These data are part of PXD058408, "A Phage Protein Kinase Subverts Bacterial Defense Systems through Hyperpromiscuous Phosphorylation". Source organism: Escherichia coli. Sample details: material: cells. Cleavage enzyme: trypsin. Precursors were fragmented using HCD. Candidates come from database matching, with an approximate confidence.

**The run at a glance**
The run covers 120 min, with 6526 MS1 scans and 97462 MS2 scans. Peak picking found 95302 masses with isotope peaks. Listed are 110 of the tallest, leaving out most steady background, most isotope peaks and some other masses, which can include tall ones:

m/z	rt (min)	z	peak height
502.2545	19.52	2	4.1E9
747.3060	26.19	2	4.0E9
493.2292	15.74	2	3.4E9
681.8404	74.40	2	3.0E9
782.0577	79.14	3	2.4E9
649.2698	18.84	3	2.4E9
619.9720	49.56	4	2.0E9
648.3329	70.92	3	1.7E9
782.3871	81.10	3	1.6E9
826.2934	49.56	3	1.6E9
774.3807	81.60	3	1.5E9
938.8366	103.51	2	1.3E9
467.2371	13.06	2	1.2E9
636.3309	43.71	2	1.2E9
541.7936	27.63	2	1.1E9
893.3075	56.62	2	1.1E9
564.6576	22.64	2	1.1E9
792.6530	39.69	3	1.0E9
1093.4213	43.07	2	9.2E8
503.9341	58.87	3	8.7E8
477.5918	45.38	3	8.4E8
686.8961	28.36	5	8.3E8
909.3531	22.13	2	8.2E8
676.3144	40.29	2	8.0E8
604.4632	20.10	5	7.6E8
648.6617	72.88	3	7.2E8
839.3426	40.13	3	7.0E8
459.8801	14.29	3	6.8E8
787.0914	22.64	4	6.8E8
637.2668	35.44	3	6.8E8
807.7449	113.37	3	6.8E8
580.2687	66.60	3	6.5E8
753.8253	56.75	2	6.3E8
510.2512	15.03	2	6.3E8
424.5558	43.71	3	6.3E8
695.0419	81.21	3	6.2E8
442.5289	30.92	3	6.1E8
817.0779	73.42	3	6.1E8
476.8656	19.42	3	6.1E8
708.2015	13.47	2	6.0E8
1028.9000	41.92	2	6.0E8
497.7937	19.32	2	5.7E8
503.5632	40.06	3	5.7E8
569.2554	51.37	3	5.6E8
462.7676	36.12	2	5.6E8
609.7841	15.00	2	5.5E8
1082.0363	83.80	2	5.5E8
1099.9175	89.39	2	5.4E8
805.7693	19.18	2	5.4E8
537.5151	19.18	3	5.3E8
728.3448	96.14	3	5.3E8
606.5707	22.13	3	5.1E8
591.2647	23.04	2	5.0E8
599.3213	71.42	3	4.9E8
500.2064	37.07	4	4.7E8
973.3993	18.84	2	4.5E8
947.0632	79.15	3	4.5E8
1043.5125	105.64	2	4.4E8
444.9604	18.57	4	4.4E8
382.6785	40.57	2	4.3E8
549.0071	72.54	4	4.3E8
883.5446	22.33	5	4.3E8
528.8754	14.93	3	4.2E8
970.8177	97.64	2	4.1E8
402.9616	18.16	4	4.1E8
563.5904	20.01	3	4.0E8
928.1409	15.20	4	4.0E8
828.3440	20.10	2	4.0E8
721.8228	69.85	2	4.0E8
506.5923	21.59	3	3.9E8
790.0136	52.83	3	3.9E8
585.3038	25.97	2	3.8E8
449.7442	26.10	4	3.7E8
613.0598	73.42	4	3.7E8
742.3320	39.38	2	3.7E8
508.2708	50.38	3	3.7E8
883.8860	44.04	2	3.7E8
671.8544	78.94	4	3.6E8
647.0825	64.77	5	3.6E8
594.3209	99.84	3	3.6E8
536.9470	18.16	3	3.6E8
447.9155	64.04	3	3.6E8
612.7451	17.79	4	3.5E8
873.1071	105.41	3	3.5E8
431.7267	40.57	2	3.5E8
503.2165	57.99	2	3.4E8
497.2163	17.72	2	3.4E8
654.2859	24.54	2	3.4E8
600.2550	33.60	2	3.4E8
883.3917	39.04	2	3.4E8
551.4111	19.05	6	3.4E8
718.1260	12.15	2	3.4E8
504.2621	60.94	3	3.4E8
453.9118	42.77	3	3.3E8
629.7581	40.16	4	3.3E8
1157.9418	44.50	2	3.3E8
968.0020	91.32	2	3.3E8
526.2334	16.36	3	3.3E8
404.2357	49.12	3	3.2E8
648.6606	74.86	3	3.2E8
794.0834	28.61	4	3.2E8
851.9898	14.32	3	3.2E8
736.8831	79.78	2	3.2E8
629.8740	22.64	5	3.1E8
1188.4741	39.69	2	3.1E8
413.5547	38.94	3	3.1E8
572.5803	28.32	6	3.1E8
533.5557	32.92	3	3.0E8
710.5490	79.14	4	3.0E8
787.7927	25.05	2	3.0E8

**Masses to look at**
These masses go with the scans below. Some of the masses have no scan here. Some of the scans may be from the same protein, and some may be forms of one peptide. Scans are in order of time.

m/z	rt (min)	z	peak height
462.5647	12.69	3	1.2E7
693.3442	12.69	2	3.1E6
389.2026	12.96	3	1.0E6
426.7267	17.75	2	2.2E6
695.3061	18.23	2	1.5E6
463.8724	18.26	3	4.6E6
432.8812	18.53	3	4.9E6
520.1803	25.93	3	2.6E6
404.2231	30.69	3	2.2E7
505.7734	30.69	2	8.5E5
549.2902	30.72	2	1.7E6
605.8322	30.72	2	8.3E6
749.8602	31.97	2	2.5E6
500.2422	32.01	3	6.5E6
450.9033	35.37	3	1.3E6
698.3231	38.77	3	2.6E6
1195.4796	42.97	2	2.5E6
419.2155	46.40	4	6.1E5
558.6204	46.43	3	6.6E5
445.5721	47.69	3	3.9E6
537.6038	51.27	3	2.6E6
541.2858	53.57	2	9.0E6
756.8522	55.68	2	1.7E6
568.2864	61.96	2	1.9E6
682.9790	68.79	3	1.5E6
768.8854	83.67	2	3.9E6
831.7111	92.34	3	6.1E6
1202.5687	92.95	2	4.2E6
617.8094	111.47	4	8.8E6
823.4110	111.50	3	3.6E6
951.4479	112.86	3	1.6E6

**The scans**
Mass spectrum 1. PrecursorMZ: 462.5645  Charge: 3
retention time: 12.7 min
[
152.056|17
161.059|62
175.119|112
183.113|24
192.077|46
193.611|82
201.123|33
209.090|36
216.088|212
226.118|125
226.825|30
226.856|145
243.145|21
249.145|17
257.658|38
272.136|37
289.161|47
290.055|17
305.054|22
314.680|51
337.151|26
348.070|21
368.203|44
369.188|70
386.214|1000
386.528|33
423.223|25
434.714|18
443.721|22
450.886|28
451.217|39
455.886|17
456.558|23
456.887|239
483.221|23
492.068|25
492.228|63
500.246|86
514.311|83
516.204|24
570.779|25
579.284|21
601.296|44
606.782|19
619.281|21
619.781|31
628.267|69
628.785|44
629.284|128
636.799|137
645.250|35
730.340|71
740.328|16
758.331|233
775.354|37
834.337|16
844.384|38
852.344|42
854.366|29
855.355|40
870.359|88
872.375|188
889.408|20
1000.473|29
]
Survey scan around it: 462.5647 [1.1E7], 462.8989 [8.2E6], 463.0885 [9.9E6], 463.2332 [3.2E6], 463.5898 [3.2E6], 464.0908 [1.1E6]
Peptide call: IDRDEENKPNR
ID confidence: 0.99
Identified fragments: 175.12 -> y1, 193.61 -> y3^2, 201.12 -> a2, 243.15 -> int NK, 249.15 -> y4-17^2, 257.66 -> y4^2, 272.14 -> y2-17, 289.16 -> y2, 314.68 -> y5^2, 368.20 -> y3-18, 369.19 -> y3-17, 386.21 -> y3, 386.53 -> y9^3, 434.71 -> y7-18^2, 443.72 -> y7^2, 456.56 -> parent-18^3, 456.89 -> parent-17^3, 483.22 -> b4-17, 492.23 -> b8-17^2, 500.25 -> b4, 514.31 -> y4, 516.20 -> int DRDE, 570.78 -> y9-17^2, 579.28 -> y9^2, 601.30 -> a5, 629.28 -> b5, 636.80 -> y10^2, 730.34 -> a6, 758.33 -> b6, 844.38 -> a7, 854.37 -> b7-18, 855.36 -> b7-17, 872.38 -> b7, 1000.47 -> b8

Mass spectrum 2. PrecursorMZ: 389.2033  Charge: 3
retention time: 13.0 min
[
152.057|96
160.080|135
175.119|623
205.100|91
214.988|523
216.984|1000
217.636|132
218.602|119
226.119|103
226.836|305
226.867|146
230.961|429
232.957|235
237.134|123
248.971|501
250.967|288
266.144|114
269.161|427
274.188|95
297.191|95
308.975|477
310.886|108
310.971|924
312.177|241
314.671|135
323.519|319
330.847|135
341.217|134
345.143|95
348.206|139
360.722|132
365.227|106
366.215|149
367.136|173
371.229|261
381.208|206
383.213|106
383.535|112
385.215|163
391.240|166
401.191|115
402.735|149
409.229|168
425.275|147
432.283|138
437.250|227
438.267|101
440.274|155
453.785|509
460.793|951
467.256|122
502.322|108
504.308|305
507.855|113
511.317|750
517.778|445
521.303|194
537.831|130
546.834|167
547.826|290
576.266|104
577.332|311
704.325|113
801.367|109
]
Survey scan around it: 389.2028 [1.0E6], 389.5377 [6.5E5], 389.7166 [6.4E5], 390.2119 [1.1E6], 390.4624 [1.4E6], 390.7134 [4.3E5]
Peptide call: MTENIHKHR
ID confidence: 0.90
Identified fragments: 175.12 -> y1, 205.10 -> a2, 312.18 -> y2, 402.74 -> y6^2, 440.27 -> y3, 467.26 -> y7^2, 517.78 -> y8^2, 577.33 -> y4

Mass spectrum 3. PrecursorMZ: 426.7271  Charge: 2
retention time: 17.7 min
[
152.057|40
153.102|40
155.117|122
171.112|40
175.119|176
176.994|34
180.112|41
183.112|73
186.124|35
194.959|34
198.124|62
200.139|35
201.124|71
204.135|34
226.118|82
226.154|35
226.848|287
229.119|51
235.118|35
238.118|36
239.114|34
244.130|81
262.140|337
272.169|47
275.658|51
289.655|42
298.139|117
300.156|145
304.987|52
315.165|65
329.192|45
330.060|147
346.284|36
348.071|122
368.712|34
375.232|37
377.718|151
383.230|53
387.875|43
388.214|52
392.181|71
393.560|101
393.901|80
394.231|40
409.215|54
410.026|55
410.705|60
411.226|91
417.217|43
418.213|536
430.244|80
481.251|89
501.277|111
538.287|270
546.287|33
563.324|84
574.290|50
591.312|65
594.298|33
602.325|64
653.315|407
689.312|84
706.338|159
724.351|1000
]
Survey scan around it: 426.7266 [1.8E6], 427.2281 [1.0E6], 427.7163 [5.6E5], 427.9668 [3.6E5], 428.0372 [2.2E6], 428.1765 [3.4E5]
Peptide call: KADLYDK
ID confidence: 0.99
Identified fragments: 183.11 -> b2-17, 200.14 -> b2, 201.12 -> int DL-28, 229.12 -> int DL, 244.13 -> y2-18, 262.14 -> y2, 298.14 -> b3-17, 300.16 -> int ADL, 315.17 -> b3, 392.18 -> int DLY, 411.23 -> b4-17, 418.21 -> parent-17^2, 538.29 -> y4, 574.29 -> b5-17, 591.31 -> b5, 653.32 -> y5, 689.31 -> b6-17, 706.34 -> b6, 724.35 -> y6

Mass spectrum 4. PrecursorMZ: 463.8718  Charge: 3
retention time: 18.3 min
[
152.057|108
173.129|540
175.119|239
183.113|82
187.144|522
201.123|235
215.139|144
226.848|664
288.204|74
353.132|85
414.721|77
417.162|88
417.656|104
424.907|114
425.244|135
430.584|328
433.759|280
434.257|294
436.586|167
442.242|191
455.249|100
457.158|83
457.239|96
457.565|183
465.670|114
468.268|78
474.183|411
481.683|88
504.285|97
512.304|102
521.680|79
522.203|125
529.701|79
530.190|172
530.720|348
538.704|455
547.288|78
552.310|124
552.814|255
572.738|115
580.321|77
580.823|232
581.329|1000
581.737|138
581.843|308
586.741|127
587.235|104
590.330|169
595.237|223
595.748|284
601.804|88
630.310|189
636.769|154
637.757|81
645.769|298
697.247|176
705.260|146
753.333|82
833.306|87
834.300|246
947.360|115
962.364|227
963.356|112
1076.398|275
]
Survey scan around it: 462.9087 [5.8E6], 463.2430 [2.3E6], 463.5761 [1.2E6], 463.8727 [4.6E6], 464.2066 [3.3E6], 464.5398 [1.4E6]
Peptide call: VTINGAHNC[Glutathione]R
ID confidence: 0.85
Other contenders: none of these [0.15]
Identified fragments: 173.13 -> a2, 175.12 -> y1, 183.11 -> b2-18, 201.12 -> b2, 417.66 -> y4^2, 481.68 -> y6^2, 530.19 -> y7-17^2, 538.70 -> y7^2, 586.74 -> y8-17^2, 595.24 -> y8^2, 636.77 -> y9-18^2, 645.77 -> y9^2, 697.25 -> y3, 834.30 -> y4, 962.36 -> y6, 1076.40 -> y7

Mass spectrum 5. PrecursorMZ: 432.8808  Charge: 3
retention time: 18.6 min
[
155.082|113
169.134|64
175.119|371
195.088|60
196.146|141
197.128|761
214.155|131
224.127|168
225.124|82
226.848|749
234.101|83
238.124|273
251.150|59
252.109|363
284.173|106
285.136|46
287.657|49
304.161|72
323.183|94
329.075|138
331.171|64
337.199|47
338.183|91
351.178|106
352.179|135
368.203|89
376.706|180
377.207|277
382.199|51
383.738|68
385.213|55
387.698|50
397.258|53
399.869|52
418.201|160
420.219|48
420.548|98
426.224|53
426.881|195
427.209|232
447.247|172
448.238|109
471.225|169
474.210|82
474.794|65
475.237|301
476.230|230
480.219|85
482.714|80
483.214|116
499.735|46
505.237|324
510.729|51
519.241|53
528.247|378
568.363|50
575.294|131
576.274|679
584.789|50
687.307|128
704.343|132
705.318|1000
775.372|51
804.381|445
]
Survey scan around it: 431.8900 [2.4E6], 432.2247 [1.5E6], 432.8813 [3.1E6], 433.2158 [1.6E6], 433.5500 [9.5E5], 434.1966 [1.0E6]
Peptide call: QLGGHVEASNER
ID confidence: 0.99
Identified fragments: 175.12 -> y1, 195.09 -> int GH, 214.16 -> a2, 225.12 -> b2-17, 238.12 -> b5-18^2, 252.11 -> int GGH, 287.66 -> b6-18^2, 304.16 -> y2, 338.18 -> b4-18, 351.18 -> int GGHV, 352.18 -> b7-18^2, 387.70 -> b8-18^2, 418.20 -> y3, 426.88 -> parent-18^3, 427.21 -> parent-17^3, 471.23 -> y8^2, 475.24 -> b5-18, 476.23 -> b5-17, 499.74 -> y9^2, 505.24 -> y4, 519.24 -> y10-18^2, 528.25 -> y10^2, 575.29 -> b6-17, 576.27 -> y5, 584.79 -> y11^2, 687.31 -> y6-18, 704.34 -> b7-17, 705.32 -> y6, 775.37 -> b8-17, 804.38 -> y7

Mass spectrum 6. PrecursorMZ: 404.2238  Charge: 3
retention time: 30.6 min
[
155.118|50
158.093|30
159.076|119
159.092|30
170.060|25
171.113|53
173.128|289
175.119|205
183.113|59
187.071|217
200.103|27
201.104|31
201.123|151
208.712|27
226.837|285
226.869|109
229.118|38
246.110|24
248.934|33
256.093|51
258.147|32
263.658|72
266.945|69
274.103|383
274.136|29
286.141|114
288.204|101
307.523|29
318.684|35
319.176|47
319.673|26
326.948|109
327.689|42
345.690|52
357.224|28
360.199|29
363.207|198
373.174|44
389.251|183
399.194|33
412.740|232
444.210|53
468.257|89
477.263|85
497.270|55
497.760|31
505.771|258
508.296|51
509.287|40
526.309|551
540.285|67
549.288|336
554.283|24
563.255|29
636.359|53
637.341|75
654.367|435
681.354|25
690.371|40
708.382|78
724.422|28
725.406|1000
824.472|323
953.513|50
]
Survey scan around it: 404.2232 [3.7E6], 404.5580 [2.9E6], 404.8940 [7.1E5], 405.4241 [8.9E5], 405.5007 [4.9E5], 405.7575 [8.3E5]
Peptide call: LSGEVAQHTLR
ID confidence: 0.99
Identified fragments: 158.09 -> y1-17, 159.08 -> int GE-28, 171.11 -> int VA, 173.13 -> a2, 175.12 -> y1, 183.11 -> b2-18, 187.07 -> int GE, 200.10 -> int AQ, 201.12 -> b2, 229.12 -> int EV, 256.09 -> int SGE-18, 258.15 -> b3, 263.66 -> y4^2, 274.10 -> int SGE, 286.14 -> int GEV, 288.20 -> y2, 318.68 -> y5-18^2, 319.18 -> y5-17^2, 327.69 -> y5^2, 363.21 -> y6^2, 373.17 -> int SGEV, 389.25 -> y3, 412.74 -> y7^2, 468.26 -> y8-18^2, 477.26 -> y8^2, 505.77 -> y9^2, 508.30 -> y4-18, 509.29 -> y4-17, 526.31 -> y4, 540.29 -> y10-18^2, 549.29 -> y10^2, 636.36 -> y5-18, 637.34 -> y5-17, 654.37 -> y5, 708.38 -> y6-17, 725.41 -> y6, 824.47 -> y7, 953.51 -> y8

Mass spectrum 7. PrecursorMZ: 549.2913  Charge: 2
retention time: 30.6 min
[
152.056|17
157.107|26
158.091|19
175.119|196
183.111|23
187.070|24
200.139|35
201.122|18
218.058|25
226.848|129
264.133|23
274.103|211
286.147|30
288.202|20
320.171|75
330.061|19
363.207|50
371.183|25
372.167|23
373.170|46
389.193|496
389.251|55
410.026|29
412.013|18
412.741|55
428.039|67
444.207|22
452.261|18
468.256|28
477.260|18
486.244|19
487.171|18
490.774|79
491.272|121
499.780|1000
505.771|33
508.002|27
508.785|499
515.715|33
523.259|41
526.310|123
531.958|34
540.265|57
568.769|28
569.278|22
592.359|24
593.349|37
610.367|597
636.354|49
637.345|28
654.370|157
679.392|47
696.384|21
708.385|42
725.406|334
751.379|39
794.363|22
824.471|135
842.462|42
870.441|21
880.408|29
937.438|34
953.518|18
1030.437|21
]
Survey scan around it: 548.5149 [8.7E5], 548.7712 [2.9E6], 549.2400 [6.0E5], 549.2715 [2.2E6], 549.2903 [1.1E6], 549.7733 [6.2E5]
Relative to scan 6, the neutral mass is about 113.08 Da lighter. The peaks in common include that scan's y5, y6, y6^2, y7, y7^2, y8, y8^2 and y9^2.
Peptide call: SGEVAQHTLR
ID confidence: 0.99
Identified fragments: 157.11 -> y1-18, 158.09 -> y1-17, 175.12 -> y1, 274.10 -> b3, 288.20 -> y2, 363.21 -> y6^2, 373.17 -> b4, 389.25 -> y3, 412.74 -> y7^2, 444.21 -> b5, 468.26 -> y8-18^2, 477.26 -> y8^2, 505.77 -> y9^2, 526.31 -> y4, 636.35 -> y5-18, 637.35 -> y5-17, 654.37 -> y5, 708.39 -> y6-17, 725.41 -> y6, 824.47 -> y7, 953.52 -> y8

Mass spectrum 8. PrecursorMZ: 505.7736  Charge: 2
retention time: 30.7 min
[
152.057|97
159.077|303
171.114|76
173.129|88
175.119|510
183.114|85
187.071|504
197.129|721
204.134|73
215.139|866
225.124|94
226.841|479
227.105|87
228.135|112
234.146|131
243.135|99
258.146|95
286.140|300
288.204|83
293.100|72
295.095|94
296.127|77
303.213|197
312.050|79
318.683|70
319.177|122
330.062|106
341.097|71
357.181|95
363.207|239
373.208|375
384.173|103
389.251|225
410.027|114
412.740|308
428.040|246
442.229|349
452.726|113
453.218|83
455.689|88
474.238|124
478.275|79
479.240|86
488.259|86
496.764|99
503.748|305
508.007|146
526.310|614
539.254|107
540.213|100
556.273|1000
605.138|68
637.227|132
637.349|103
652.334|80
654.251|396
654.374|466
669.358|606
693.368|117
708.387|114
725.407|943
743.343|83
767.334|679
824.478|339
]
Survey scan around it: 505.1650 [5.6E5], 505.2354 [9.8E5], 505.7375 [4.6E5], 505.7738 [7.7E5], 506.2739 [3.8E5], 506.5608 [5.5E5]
Against scan 7, the neutral mass is about 87.04 Da lighter. The peaks in common include scan 7's y2, y3, y4, y5, y6, y6^2, y7 and y7^2. Shifted by that mass: that scan's b3 to 187.07 (b2 here), b4 to 286.14 (b3 here), b5 to 357.18 (b4 here).
Peptide call: GEVAQHTLR
ID confidence: 0.99
Identified fragments: 159.08 -> a2, 175.12 -> y1, 187.07 -> b2, 258.15 -> a3, 286.14 -> b3, 288.20 -> y2, 318.68 -> y5-18^2, 319.18 -> y5-17^2, 357.18 -> b4, 363.21 -> y6^2, 389.25 -> y3, 412.74 -> y7^2, 496.76 -> parent-18^2, 526.31 -> y4, 654.37 -> y5, 725.41 -> y6, 824.48 -> y7

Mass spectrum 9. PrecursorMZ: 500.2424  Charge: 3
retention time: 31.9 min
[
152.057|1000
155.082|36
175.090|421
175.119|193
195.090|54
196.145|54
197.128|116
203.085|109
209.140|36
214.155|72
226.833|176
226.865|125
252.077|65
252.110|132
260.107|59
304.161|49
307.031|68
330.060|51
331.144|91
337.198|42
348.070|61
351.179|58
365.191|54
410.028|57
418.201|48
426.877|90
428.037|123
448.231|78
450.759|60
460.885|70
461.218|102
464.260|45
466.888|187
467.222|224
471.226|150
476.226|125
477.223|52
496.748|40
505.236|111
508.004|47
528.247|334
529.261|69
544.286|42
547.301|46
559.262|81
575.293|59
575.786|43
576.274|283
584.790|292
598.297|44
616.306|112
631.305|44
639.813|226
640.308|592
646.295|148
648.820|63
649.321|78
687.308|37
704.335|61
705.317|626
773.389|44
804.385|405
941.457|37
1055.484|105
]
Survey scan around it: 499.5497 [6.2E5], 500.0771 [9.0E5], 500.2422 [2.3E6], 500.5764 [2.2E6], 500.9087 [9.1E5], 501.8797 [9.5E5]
Against scan 5, the neutral mass is about 202.08 Da heavier. Recurring here: that scan's y3, y4, y5, y6, y7, y8^2, y10^2 and y11^2.
Peptide call: AMQLGGHVEASNER
ID confidence: 0.99
Identified fragments: 175.09 -> a2, 175.12 -> y1, 203.09 -> b2, 252.11 -> int GGH, 260.11 -> int MQ, 304.16 -> y2, 331.14 -> b3, 351.18 -> int GGHV, 365.19 -> int LGGH, 418.20 -> y3, 471.23 -> y8^2, 505.24 -> y4, 528.25 -> y10^2, 575.79 -> y11-18^2, 576.27 -> y5, 584.79 -> y11^2, 639.81 -> y12-18^2, 640.31 -> y12-17^2, 648.82 -> y12^2, 649.32 -> y12^2 13C, 687.31 -> y6-18, 705.32 -> y6, 804.39 -> y7, 1055.48 -> y10

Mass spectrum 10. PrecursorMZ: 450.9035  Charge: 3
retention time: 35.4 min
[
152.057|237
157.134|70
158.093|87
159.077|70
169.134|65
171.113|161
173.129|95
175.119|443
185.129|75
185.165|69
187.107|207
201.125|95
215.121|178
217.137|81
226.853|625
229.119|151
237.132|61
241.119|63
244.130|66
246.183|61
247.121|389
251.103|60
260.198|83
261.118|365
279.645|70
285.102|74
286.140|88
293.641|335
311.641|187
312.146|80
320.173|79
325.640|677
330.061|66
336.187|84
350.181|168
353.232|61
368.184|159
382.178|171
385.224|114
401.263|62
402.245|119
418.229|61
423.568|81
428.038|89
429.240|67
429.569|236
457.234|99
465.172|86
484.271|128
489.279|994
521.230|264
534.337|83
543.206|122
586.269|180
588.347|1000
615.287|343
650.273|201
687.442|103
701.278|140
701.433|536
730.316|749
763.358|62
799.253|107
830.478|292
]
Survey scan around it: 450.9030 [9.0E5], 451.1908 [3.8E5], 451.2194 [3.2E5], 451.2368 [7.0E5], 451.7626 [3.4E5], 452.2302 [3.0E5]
Peptide call: HM[Oxidation]VHELVSNLR
ID confidence: 0.99
Identified fragments: 158.09 -> y1-17, 175.12 -> y1, 187.11 -> int VS, 261.12 -> b4^2, 285.10 -> b2, 320.17 -> b3-64, 325.64 -> b5^2, 382.18 -> b6^2, 385.22 -> y3-17, 402.25 -> y3, 429.57 -> parent-64^3, 457.23 -> b4-64, 484.27 -> y8^2, 489.28 -> y4, 521.23 -> b4, 588.35 -> y5, 650.27 -> b5, 701.43 -> y6, 763.36 -> b6, 830.48 -> y7

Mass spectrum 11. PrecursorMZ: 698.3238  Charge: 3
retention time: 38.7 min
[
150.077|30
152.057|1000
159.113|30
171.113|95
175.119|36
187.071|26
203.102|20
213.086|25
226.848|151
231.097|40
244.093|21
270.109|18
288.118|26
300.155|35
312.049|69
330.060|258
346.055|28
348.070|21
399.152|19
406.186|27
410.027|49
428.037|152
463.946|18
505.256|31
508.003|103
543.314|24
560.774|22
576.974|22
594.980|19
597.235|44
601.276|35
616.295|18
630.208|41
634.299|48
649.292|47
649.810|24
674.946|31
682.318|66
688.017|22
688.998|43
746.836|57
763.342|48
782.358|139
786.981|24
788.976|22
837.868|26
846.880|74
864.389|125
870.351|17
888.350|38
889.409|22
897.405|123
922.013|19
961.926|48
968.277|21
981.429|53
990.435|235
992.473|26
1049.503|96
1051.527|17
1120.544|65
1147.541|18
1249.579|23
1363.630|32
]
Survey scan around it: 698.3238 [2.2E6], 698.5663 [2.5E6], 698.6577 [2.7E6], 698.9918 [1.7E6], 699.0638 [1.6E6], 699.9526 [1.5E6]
Peptide call: IGETEAENEAGKTEEVC[Carbamidomethyl]AR
ID confidence: 0.99
Identified fragments: 171.11 -> b2, 175.12 -> y1, 270.11 -> int GET-18, 288.12 -> int GET, 300.16 -> b3, 406.19 -> y3, 505.26 -> y4, 560.77 -> y10^2, 634.30 -> y5, 682.32 -> y12^2, 746.84 -> y13^2, 763.34 -> y6, 782.36 -> y14^2, 837.87 -> y15-18^2, 846.88 -> y15^2, 864.39 -> y7, 897.41 -> y16^2, 961.93 -> y17^2, 981.43 -> y18-18^2, 990.44 -> y18^2, 1049.50 -> y9, 1120.54 -> y10, 1249.58 -> y11, 1363.63 -> y12

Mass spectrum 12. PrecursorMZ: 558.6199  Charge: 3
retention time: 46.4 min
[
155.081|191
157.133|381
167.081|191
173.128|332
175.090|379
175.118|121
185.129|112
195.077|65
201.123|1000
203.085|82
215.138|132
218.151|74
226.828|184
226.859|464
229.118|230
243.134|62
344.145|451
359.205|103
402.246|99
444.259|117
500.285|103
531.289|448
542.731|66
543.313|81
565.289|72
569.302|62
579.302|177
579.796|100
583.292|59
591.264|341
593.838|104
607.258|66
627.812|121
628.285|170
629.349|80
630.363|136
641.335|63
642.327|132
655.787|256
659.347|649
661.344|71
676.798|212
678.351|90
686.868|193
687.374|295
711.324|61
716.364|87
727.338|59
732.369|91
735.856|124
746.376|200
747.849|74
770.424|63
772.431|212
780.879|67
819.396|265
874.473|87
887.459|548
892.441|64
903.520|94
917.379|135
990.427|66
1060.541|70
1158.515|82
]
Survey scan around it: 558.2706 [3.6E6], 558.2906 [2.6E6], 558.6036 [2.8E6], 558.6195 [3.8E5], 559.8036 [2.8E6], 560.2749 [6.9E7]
Peptide call: LEAELEDVKYHEAK
ID confidence: 0.90
Identified fragments: 201.12 -> y2-17, 215.14 -> a2, 218.15 -> y2, 243.13 -> b2, 716.36 -> y12^2, 780.88 -> y13^2, 874.47 -> y7
Probably mixed in: DIDIQSPTAR [z=2] - 175.12 -> y1, 229.12 -> b2, 344.15 -> b3, 444.26 -> y4, 531.29 -> y5, 659.35 -> y6, 772.43 -> y7, 887.46 -> y8

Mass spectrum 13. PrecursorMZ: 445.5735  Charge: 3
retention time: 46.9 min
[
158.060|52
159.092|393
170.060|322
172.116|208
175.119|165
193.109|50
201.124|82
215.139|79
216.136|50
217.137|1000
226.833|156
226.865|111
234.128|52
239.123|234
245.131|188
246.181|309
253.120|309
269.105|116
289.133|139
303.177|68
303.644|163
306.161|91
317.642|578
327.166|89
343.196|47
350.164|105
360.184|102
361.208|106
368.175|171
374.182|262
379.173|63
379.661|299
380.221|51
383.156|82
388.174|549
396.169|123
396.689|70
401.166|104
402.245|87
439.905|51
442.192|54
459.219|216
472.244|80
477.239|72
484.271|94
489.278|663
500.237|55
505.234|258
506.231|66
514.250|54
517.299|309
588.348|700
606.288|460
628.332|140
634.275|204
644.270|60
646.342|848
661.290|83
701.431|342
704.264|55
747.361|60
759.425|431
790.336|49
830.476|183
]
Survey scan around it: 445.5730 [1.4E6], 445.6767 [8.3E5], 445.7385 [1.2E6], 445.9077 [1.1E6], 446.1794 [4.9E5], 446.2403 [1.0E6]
Relative to scan 10, this peptide measures about 15.99 Da lighter. Shared peaks include that scan's y1, y3, y4, y5, y6, y7 and y8^2. Shifted by that mass, divided by the ion's charge: scan 10's b2 to 269.11, b4 to 505.23, b4^2 to 253.12, b5 to 634.28, b5^2 to 317.64.
Peptide call: HMVHELVSNLR
ID confidence: 0.99
Identified fragments: 175.12 -> y1, 253.12 -> b4^2, 269.11 -> b2, 317.64 -> b5^2, 350.16 -> b3-18, 368.18 -> b3, 374.18 -> b6^2, 402.25 -> y3, 477.24 -> a4, 484.27 -> y8^2, 489.28 -> y4, 505.23 -> b4, 588.35 -> y5, 634.28 -> b5, 701.43 -> y6, 747.36 -> b6, 830.48 -> y7
Probably mixed in: MLEGVDVK [z=2] - 245.13 -> b2, 246.18 -> y2, 361.21 -> y3, 517.30 -> y5, 646.34 -> y6, 759.43 -> y7

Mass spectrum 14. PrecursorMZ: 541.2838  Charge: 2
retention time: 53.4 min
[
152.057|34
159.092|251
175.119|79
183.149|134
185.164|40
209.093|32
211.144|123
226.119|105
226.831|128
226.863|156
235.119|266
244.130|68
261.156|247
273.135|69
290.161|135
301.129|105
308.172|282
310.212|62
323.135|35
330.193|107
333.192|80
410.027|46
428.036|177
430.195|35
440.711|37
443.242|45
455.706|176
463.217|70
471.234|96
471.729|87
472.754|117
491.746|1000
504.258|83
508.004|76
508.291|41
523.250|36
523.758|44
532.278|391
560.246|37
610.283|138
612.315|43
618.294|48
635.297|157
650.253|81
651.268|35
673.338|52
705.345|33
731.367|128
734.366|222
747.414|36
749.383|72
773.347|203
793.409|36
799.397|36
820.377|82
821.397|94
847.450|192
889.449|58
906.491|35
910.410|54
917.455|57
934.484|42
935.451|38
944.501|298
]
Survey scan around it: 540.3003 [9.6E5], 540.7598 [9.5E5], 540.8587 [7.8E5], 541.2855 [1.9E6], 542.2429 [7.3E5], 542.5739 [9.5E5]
Peptide call: HPLVMGNWK
ID confidence: 0.99
Identified fragments: 159.09 -> imm. W, 235.12 -> b2, 310.21 -> int PLV, 330.19 -> b3-18, 333.19 -> y2, 472.75 -> y8^2, 504.26 -> y4, 532.28 -> parent-18^2, 612.32 -> int PLVMGN, 635.30 -> y5, 731.37 -> b7-18, 734.37 -> y6, 749.38 -> b7, 847.45 -> y7, 935.45 -> b8, 944.50 -> y8

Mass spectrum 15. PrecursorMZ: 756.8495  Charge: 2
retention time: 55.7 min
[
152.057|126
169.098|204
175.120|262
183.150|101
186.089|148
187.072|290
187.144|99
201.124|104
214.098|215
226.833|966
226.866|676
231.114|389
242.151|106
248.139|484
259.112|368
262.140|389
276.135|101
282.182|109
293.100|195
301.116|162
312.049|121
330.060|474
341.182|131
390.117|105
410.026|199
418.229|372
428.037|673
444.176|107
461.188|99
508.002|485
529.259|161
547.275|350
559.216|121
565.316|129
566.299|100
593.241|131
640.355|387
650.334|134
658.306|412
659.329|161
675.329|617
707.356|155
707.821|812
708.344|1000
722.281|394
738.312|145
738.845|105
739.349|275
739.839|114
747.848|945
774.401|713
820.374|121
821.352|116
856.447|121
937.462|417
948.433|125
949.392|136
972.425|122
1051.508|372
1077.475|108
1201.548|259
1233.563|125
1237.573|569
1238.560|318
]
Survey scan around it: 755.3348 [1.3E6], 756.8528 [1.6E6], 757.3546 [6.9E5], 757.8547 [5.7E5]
Peptide call: QFGENYVQEGVDK
ID confidence: 0.99
Identified fragments: 187.07 -> int GE, 248.14 -> a2, 259.11 -> b2-17, 262.14 -> y2, 276.14 -> b2, 301.12 -> int GEN, 418.23 -> y4, 529.26 -> y5-18, 547.28 -> y5, 559.22 -> b5-17, 658.31 -> y6-17, 675.33 -> y6, 722.28 -> b6-17, 747.85 -> parent-18^2, 774.40 -> y7, 821.35 -> b7-17, 937.46 -> y8, 1051.51 -> y9, 1077.48 -> b9-18, 1233.56 -> b11-18, 1237.57 -> y11

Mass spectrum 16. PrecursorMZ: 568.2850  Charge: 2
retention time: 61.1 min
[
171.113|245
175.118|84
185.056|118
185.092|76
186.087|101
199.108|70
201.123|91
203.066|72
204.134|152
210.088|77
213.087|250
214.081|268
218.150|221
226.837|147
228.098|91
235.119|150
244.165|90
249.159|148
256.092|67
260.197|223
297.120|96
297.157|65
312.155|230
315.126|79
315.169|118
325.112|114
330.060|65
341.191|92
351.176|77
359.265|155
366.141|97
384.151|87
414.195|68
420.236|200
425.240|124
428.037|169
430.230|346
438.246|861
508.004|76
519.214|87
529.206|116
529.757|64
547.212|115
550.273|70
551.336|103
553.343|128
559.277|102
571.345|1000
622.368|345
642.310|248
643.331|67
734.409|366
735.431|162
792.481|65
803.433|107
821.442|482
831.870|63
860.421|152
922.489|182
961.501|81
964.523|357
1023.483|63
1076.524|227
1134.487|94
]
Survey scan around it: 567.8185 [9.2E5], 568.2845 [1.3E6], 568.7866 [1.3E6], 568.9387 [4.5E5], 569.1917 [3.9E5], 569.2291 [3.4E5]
Peptide call: no peptide assigned

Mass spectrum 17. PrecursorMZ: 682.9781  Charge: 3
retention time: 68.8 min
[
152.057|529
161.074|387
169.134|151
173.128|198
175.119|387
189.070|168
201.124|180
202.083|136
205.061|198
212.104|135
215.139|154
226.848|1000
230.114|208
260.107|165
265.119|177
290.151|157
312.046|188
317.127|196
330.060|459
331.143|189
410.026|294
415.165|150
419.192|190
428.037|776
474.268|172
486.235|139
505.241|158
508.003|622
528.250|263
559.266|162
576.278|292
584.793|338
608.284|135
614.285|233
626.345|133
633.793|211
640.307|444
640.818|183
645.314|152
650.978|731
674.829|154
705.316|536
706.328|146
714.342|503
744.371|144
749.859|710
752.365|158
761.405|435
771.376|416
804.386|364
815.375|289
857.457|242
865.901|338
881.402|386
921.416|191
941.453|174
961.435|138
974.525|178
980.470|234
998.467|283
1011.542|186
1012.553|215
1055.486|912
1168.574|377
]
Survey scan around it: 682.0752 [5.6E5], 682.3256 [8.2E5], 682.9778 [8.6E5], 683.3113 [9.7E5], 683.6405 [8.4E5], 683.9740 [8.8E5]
Against scan 9, the neutral mass is about 548.21 Da heavier. The peaks in common include that scan's y1, y4, y5, y6, y7, y10, y10^2 and y11^2.
Peptide call: GMQTMAMQLGGHVEASNER
ID confidence: 0.99
Identified fragments: 161.07 -> a2, 175.12 -> y1, 189.07 -> b2, 202.08 -> int SN, 212.10 -> int QT-18, 230.11 -> int QT, 260.11 -> int MQ, 317.13 -> b3, 331.14 -> int AMQ, 505.24 -> y4, 528.25 -> y10^2, 576.28 -> y5, 584.79 -> y11^2, 640.31 -> y12-17^2, 705.32 -> y6, 714.34 -> y13^2, 749.86 -> y14^2, 804.39 -> y7, 815.38 -> b16^2, 865.90 -> y16^2, 921.42 -> y17-17^2, 941.45 -> y8, 980.47 -> y9-18, 998.47 -> y9, 1055.49 -> y10, 1168.57 -> y11

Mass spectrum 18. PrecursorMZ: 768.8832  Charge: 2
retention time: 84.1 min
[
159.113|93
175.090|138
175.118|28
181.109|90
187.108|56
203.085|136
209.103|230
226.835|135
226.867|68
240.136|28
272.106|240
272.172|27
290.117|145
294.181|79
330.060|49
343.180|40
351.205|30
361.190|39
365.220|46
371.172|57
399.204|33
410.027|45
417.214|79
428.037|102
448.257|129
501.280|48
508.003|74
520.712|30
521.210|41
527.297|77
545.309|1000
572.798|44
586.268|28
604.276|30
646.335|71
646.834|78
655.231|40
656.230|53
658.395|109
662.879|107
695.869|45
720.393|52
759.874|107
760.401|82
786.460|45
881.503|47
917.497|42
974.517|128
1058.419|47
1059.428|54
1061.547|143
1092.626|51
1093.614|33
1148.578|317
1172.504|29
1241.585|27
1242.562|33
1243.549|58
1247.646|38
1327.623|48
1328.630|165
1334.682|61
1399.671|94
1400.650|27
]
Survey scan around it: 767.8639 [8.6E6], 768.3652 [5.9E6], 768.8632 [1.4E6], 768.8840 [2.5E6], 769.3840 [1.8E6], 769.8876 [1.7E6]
Peptide call: MASVSSGMQLPPGFK
ID confidence: 0.99
Identified fragments: 159.11 -> int SV-28, 175.09 -> a2, 187.11 -> int SV, 203.09 -> b2, 272.11 -> b3-18, 290.12 -> b3, 294.18 -> y2, 351.21 -> y3, 365.22 -> int LPPG, 371.17 -> b4-18, 399.20 -> int PPGF, 448.26 -> y4, 545.31 -> y5, 658.40 -> y6, 759.87 -> parent-18^2, 786.46 -> y7, 917.50 -> y8, 974.52 -> y9, 1061.55 -> y10, 1148.58 -> y11, 1247.65 -> y12, 1334.68 -> y13

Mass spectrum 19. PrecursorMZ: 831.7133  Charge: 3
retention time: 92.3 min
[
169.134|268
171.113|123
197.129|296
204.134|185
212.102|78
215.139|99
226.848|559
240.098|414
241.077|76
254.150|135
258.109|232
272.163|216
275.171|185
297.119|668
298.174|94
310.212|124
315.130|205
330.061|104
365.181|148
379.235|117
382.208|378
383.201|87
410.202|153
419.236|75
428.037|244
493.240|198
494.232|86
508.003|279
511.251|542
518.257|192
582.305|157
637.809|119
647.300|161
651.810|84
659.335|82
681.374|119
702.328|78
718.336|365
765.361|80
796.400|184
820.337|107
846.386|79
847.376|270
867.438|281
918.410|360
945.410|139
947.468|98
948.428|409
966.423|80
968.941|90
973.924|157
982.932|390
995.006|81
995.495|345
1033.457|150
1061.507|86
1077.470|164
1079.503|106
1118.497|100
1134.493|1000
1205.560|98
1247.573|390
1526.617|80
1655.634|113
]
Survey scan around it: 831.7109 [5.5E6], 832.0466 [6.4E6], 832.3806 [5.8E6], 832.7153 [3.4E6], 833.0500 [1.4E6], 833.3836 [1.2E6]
Peptide call: EQGLTPVLC[Glutathione]IGETEAENEAGK
ID confidence: 0.85
Other contenders: none of these [0.15]
Identified fragments: 169.13 -> int PV-28, 171.11 -> int GL, 197.13 -> int PV, 204.13 -> y2, 215.14 -> int LT, 240.10 -> b2-18, 254.15 -> int GLT-18, 258.11 -> b2, 272.16 -> int GLT, 275.17 -> y3, 297.12 -> b3-18, 298.17 -> int TPV, 310.21 -> int PVL, 315.13 -> b3, 410.20 -> b4-18, 511.25 -> b5-18, 518.26 -> y5, 647.30 -> y6, 718.34 -> y7, 847.38 -> y8, 948.43 -> y9, 973.92 -> y16-18^2, 982.93 -> y16^2, 1033.46 -> y17^2, 1077.47 -> y10, 1134.49 -> y11, 1247.57 -> y12

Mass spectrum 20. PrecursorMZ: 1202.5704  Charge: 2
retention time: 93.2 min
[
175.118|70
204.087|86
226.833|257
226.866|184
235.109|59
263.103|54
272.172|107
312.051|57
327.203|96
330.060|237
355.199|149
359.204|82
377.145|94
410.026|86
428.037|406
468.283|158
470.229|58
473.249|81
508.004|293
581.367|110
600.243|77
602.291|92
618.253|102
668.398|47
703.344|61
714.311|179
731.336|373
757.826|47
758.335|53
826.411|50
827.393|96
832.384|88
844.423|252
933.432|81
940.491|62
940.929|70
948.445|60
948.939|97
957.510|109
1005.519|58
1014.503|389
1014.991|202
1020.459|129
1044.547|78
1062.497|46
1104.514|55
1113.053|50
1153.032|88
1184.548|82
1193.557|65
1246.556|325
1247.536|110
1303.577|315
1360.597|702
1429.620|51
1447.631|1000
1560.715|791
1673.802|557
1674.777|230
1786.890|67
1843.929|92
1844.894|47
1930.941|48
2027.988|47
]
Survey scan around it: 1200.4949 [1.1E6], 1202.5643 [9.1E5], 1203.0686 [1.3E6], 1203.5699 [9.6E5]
Peptide call: DFNPSGIILSGGPESTTEENSPR
ID confidence: 0.99
Identified fragments: 175.12 -> y1, 235.11 -> a2, 263.10 -> b2, 272.17 -> y2, 355.20 -> int PSGI, 359.20 -> y3, 377.15 -> b3, 468.28 -> int PSGII, 473.25 -> y4, 581.37 -> int PSGIIL, 600.24 -> b6-18, 602.29 -> y5, 618.25 -> b6, 703.34 -> a7, 714.31 -> b7-17, 731.34 -> b7, 826.41 -> b8-18, 827.39 -> b8-17, 832.38 -> y7, 844.42 -> b8, 933.43 -> y8, 957.51 -> b9, 1014.50 -> y20^2, 1020.46 -> y9, 1044.55 -> b10, 1193.56 -> parent-18^2, 1246.56 -> y11, 1303.58 -> y12, 1360.60 -> y13, 1429.62 -> y14-18, 1447.63 -> y14, 1560.72 -> y15, 1673.80 -> b17, 1786.89 -> y17, 1930.94 -> y19, 2027.99 -> y20

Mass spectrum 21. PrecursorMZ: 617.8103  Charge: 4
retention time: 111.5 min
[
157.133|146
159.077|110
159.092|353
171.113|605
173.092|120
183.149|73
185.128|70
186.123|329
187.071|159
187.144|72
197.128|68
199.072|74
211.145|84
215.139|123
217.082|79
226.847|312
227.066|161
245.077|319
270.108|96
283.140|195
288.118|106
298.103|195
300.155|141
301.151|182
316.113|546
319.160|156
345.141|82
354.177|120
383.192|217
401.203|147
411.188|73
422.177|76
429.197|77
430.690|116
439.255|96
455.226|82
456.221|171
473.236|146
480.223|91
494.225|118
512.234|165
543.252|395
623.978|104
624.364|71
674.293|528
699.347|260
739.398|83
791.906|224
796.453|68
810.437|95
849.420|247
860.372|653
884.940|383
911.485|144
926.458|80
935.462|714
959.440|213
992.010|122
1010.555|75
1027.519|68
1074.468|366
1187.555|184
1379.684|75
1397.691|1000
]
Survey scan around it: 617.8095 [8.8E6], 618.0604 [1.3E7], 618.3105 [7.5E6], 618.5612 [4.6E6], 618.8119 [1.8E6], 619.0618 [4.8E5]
Peptide call: GIEDALTADGKPLLDVWMSHGDK
ID confidence: 0.99
Identified fragments: 157.13 -> int AL-28, 159.08 -> int DA-28, 159.09 -> imm. W, 171.11 -> b2, 173.09 -> int TA, 183.15 -> int PL-28, 185.13 -> int AL, 186.12 -> int GK, 187.07 -> int DA, 187.14 -> int LT-28, 197.13 -> int LT-18, 211.15 -> int PL, 215.14 -> int LT, 217.08 -> int ED-28, 227.07 -> int ED-18, 245.08 -> int ED, 270.11 -> int TAD-18, 288.12 -> int TAD, 298.10 -> int EDA-18, 300.16 -> b3, 301.15 -> y3-18, 316.11 -> int EDA, 319.16 -> y3, 345.14 -> int TADG, 401.20 -> int DALT, 422.18 -> y7-17^2, 429.20 -> int IEDA, 430.69 -> y7^2, 439.26 -> int PLLD, 456.22 -> y4, 480.22 -> y8^2, 543.25 -> y5, 623.98 -> y17^3, 674.29 -> y6, 699.35 -> y12^2, 791.91 -> y14^2, 849.42 -> y15^2, 860.37 -> y7, 884.94 -> y16^2, 926.46 -> y17-18^2, 935.46 -> y17^2, 959.44 -> y8, 992.01 -> y18^2, 1027.52 -> y19^2, 1074.47 -> y9, 1187.56 -> y10, 1379.68 -> y12-18, 1397.69 -> y12

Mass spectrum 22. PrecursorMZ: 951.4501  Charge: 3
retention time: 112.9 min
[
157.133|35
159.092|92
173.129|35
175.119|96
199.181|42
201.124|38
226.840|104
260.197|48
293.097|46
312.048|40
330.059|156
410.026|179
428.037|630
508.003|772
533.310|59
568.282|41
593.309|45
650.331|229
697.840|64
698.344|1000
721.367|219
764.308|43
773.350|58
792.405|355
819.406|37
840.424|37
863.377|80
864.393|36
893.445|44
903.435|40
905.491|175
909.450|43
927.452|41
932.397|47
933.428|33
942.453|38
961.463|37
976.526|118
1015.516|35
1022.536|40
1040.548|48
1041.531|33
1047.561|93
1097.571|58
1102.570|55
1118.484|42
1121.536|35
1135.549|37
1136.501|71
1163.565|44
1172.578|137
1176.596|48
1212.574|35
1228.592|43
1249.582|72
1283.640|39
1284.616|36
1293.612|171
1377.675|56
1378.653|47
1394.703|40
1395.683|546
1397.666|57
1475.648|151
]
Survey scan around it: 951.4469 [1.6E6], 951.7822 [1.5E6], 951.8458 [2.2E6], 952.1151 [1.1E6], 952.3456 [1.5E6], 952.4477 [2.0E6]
Peptide call: YPHIDTLSLGMSDDMEAAIAAGSTMVR
ID confidence: 0.99
Identified fragments: 175.12 -> y1, 593.31 -> y5, 650.33 -> y6, 721.37 -> y7, 773.35 -> b14^2, 792.41 -> y8, 840.42 -> b7, 905.49 -> y9, 909.45 -> b8-18, 927.45 -> b8, 976.53 -> y10, 1022.54 -> b9-18, 1040.55 -> b9, 1047.56 -> y11, 1097.57 -> b10, 1176.60 -> y12, 1228.59 -> b11

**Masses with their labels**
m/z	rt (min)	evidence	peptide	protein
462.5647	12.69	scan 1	IDRDEENKPNR	hflX
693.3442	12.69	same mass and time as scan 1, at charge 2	IDRDEENKPNR	hflX
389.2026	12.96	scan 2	MTENIHKHR	guaA
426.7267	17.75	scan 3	KADLYDK	guaA
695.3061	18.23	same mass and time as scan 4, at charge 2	VTINGAHNC[Glutathione]R	ybaB
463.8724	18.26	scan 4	VTINGAHNC[Glutathione]R	ybaB
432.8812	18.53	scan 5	QLGGHVEASNER	guaA
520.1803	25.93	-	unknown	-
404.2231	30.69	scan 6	LSGEVAQHTLR	hflX
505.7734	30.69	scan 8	GEVAQHTLR	hflX
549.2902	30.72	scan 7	SGEVAQHTLR	hflX
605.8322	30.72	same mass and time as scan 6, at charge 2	LSGEVAQHTLR	hflX
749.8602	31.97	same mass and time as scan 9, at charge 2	AMQLGGHVEASNER	guaA
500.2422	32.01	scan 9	AMQLGGHVEASNER	guaA
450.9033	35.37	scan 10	HM[Oxidation]VHELVSNLR	tpiA
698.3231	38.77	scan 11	IGETEAENEAGKTEEVC[Carbamidomethyl]AR	tpiA
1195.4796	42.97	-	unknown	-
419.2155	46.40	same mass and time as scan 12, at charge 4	LEAELEDVKYHEAK	-
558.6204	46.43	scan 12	LEAELEDVKYHEAK	-
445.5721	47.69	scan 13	HMVHELVSNLR	tpiA
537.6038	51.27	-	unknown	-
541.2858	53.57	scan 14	HPLVMGNWK	tpiA
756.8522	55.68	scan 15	QFGENYVQEGVDK	yggS
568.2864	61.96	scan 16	unknown	-
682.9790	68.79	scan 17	GMQTMAMQLGGHVEASNER	guaA
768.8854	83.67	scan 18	MASVSSGMQLPPGFK	ybaB
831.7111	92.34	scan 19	EQGLTPVLC[Glutathione]IGETEAENEAGK	tpiA
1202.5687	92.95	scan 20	DFNPSGIILSGGPESTTEENSPR	guaA
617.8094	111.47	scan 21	GIEDALTADGKPLLDVWMSHGDK	guaA
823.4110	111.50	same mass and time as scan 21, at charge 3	GIEDALTADGKPLLDVWMSHGDK	guaA
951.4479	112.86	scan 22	YPHIDTLSLGMSDDMEAAIAAGSTMVR	yggS

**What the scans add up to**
- Scans 1, 6, 7 and 8: 4 peptides of GTPase HflX (hflX, P25519). These scans cover residues 329-339 and 361-371 of its 426 residues.
- Scans 2, 3, 5, 9, 17, 20 and 21: 7 peptides of GMP synthase [glutamine-hydrolyzing] (guaA, P64295). These scans cover residues 1-9, 48-70, 88-106, 124-146 and 437-443 of its 525 residues.
- Scans 4 and 18: 2 peptides of Nucleoid-associated protein YbaB (ybaB, P0A8B7). These scans cover residues 44-53 and 92-106 of its 109 residues.
- Scans 10, 11, 13, 14 and 19: 4 peptides of Triosephosphate isomerase (tpiA, P0A860). These scans cover residues 3-11, 17-27 and 118-145 of its 255 residues.
- Scans 15 and 22: 2 peptides of Pyridoxal phosphate homeostasis protein (yggS, P67082). These scans cover residues 53-65 and 194-220 of its 234 residues.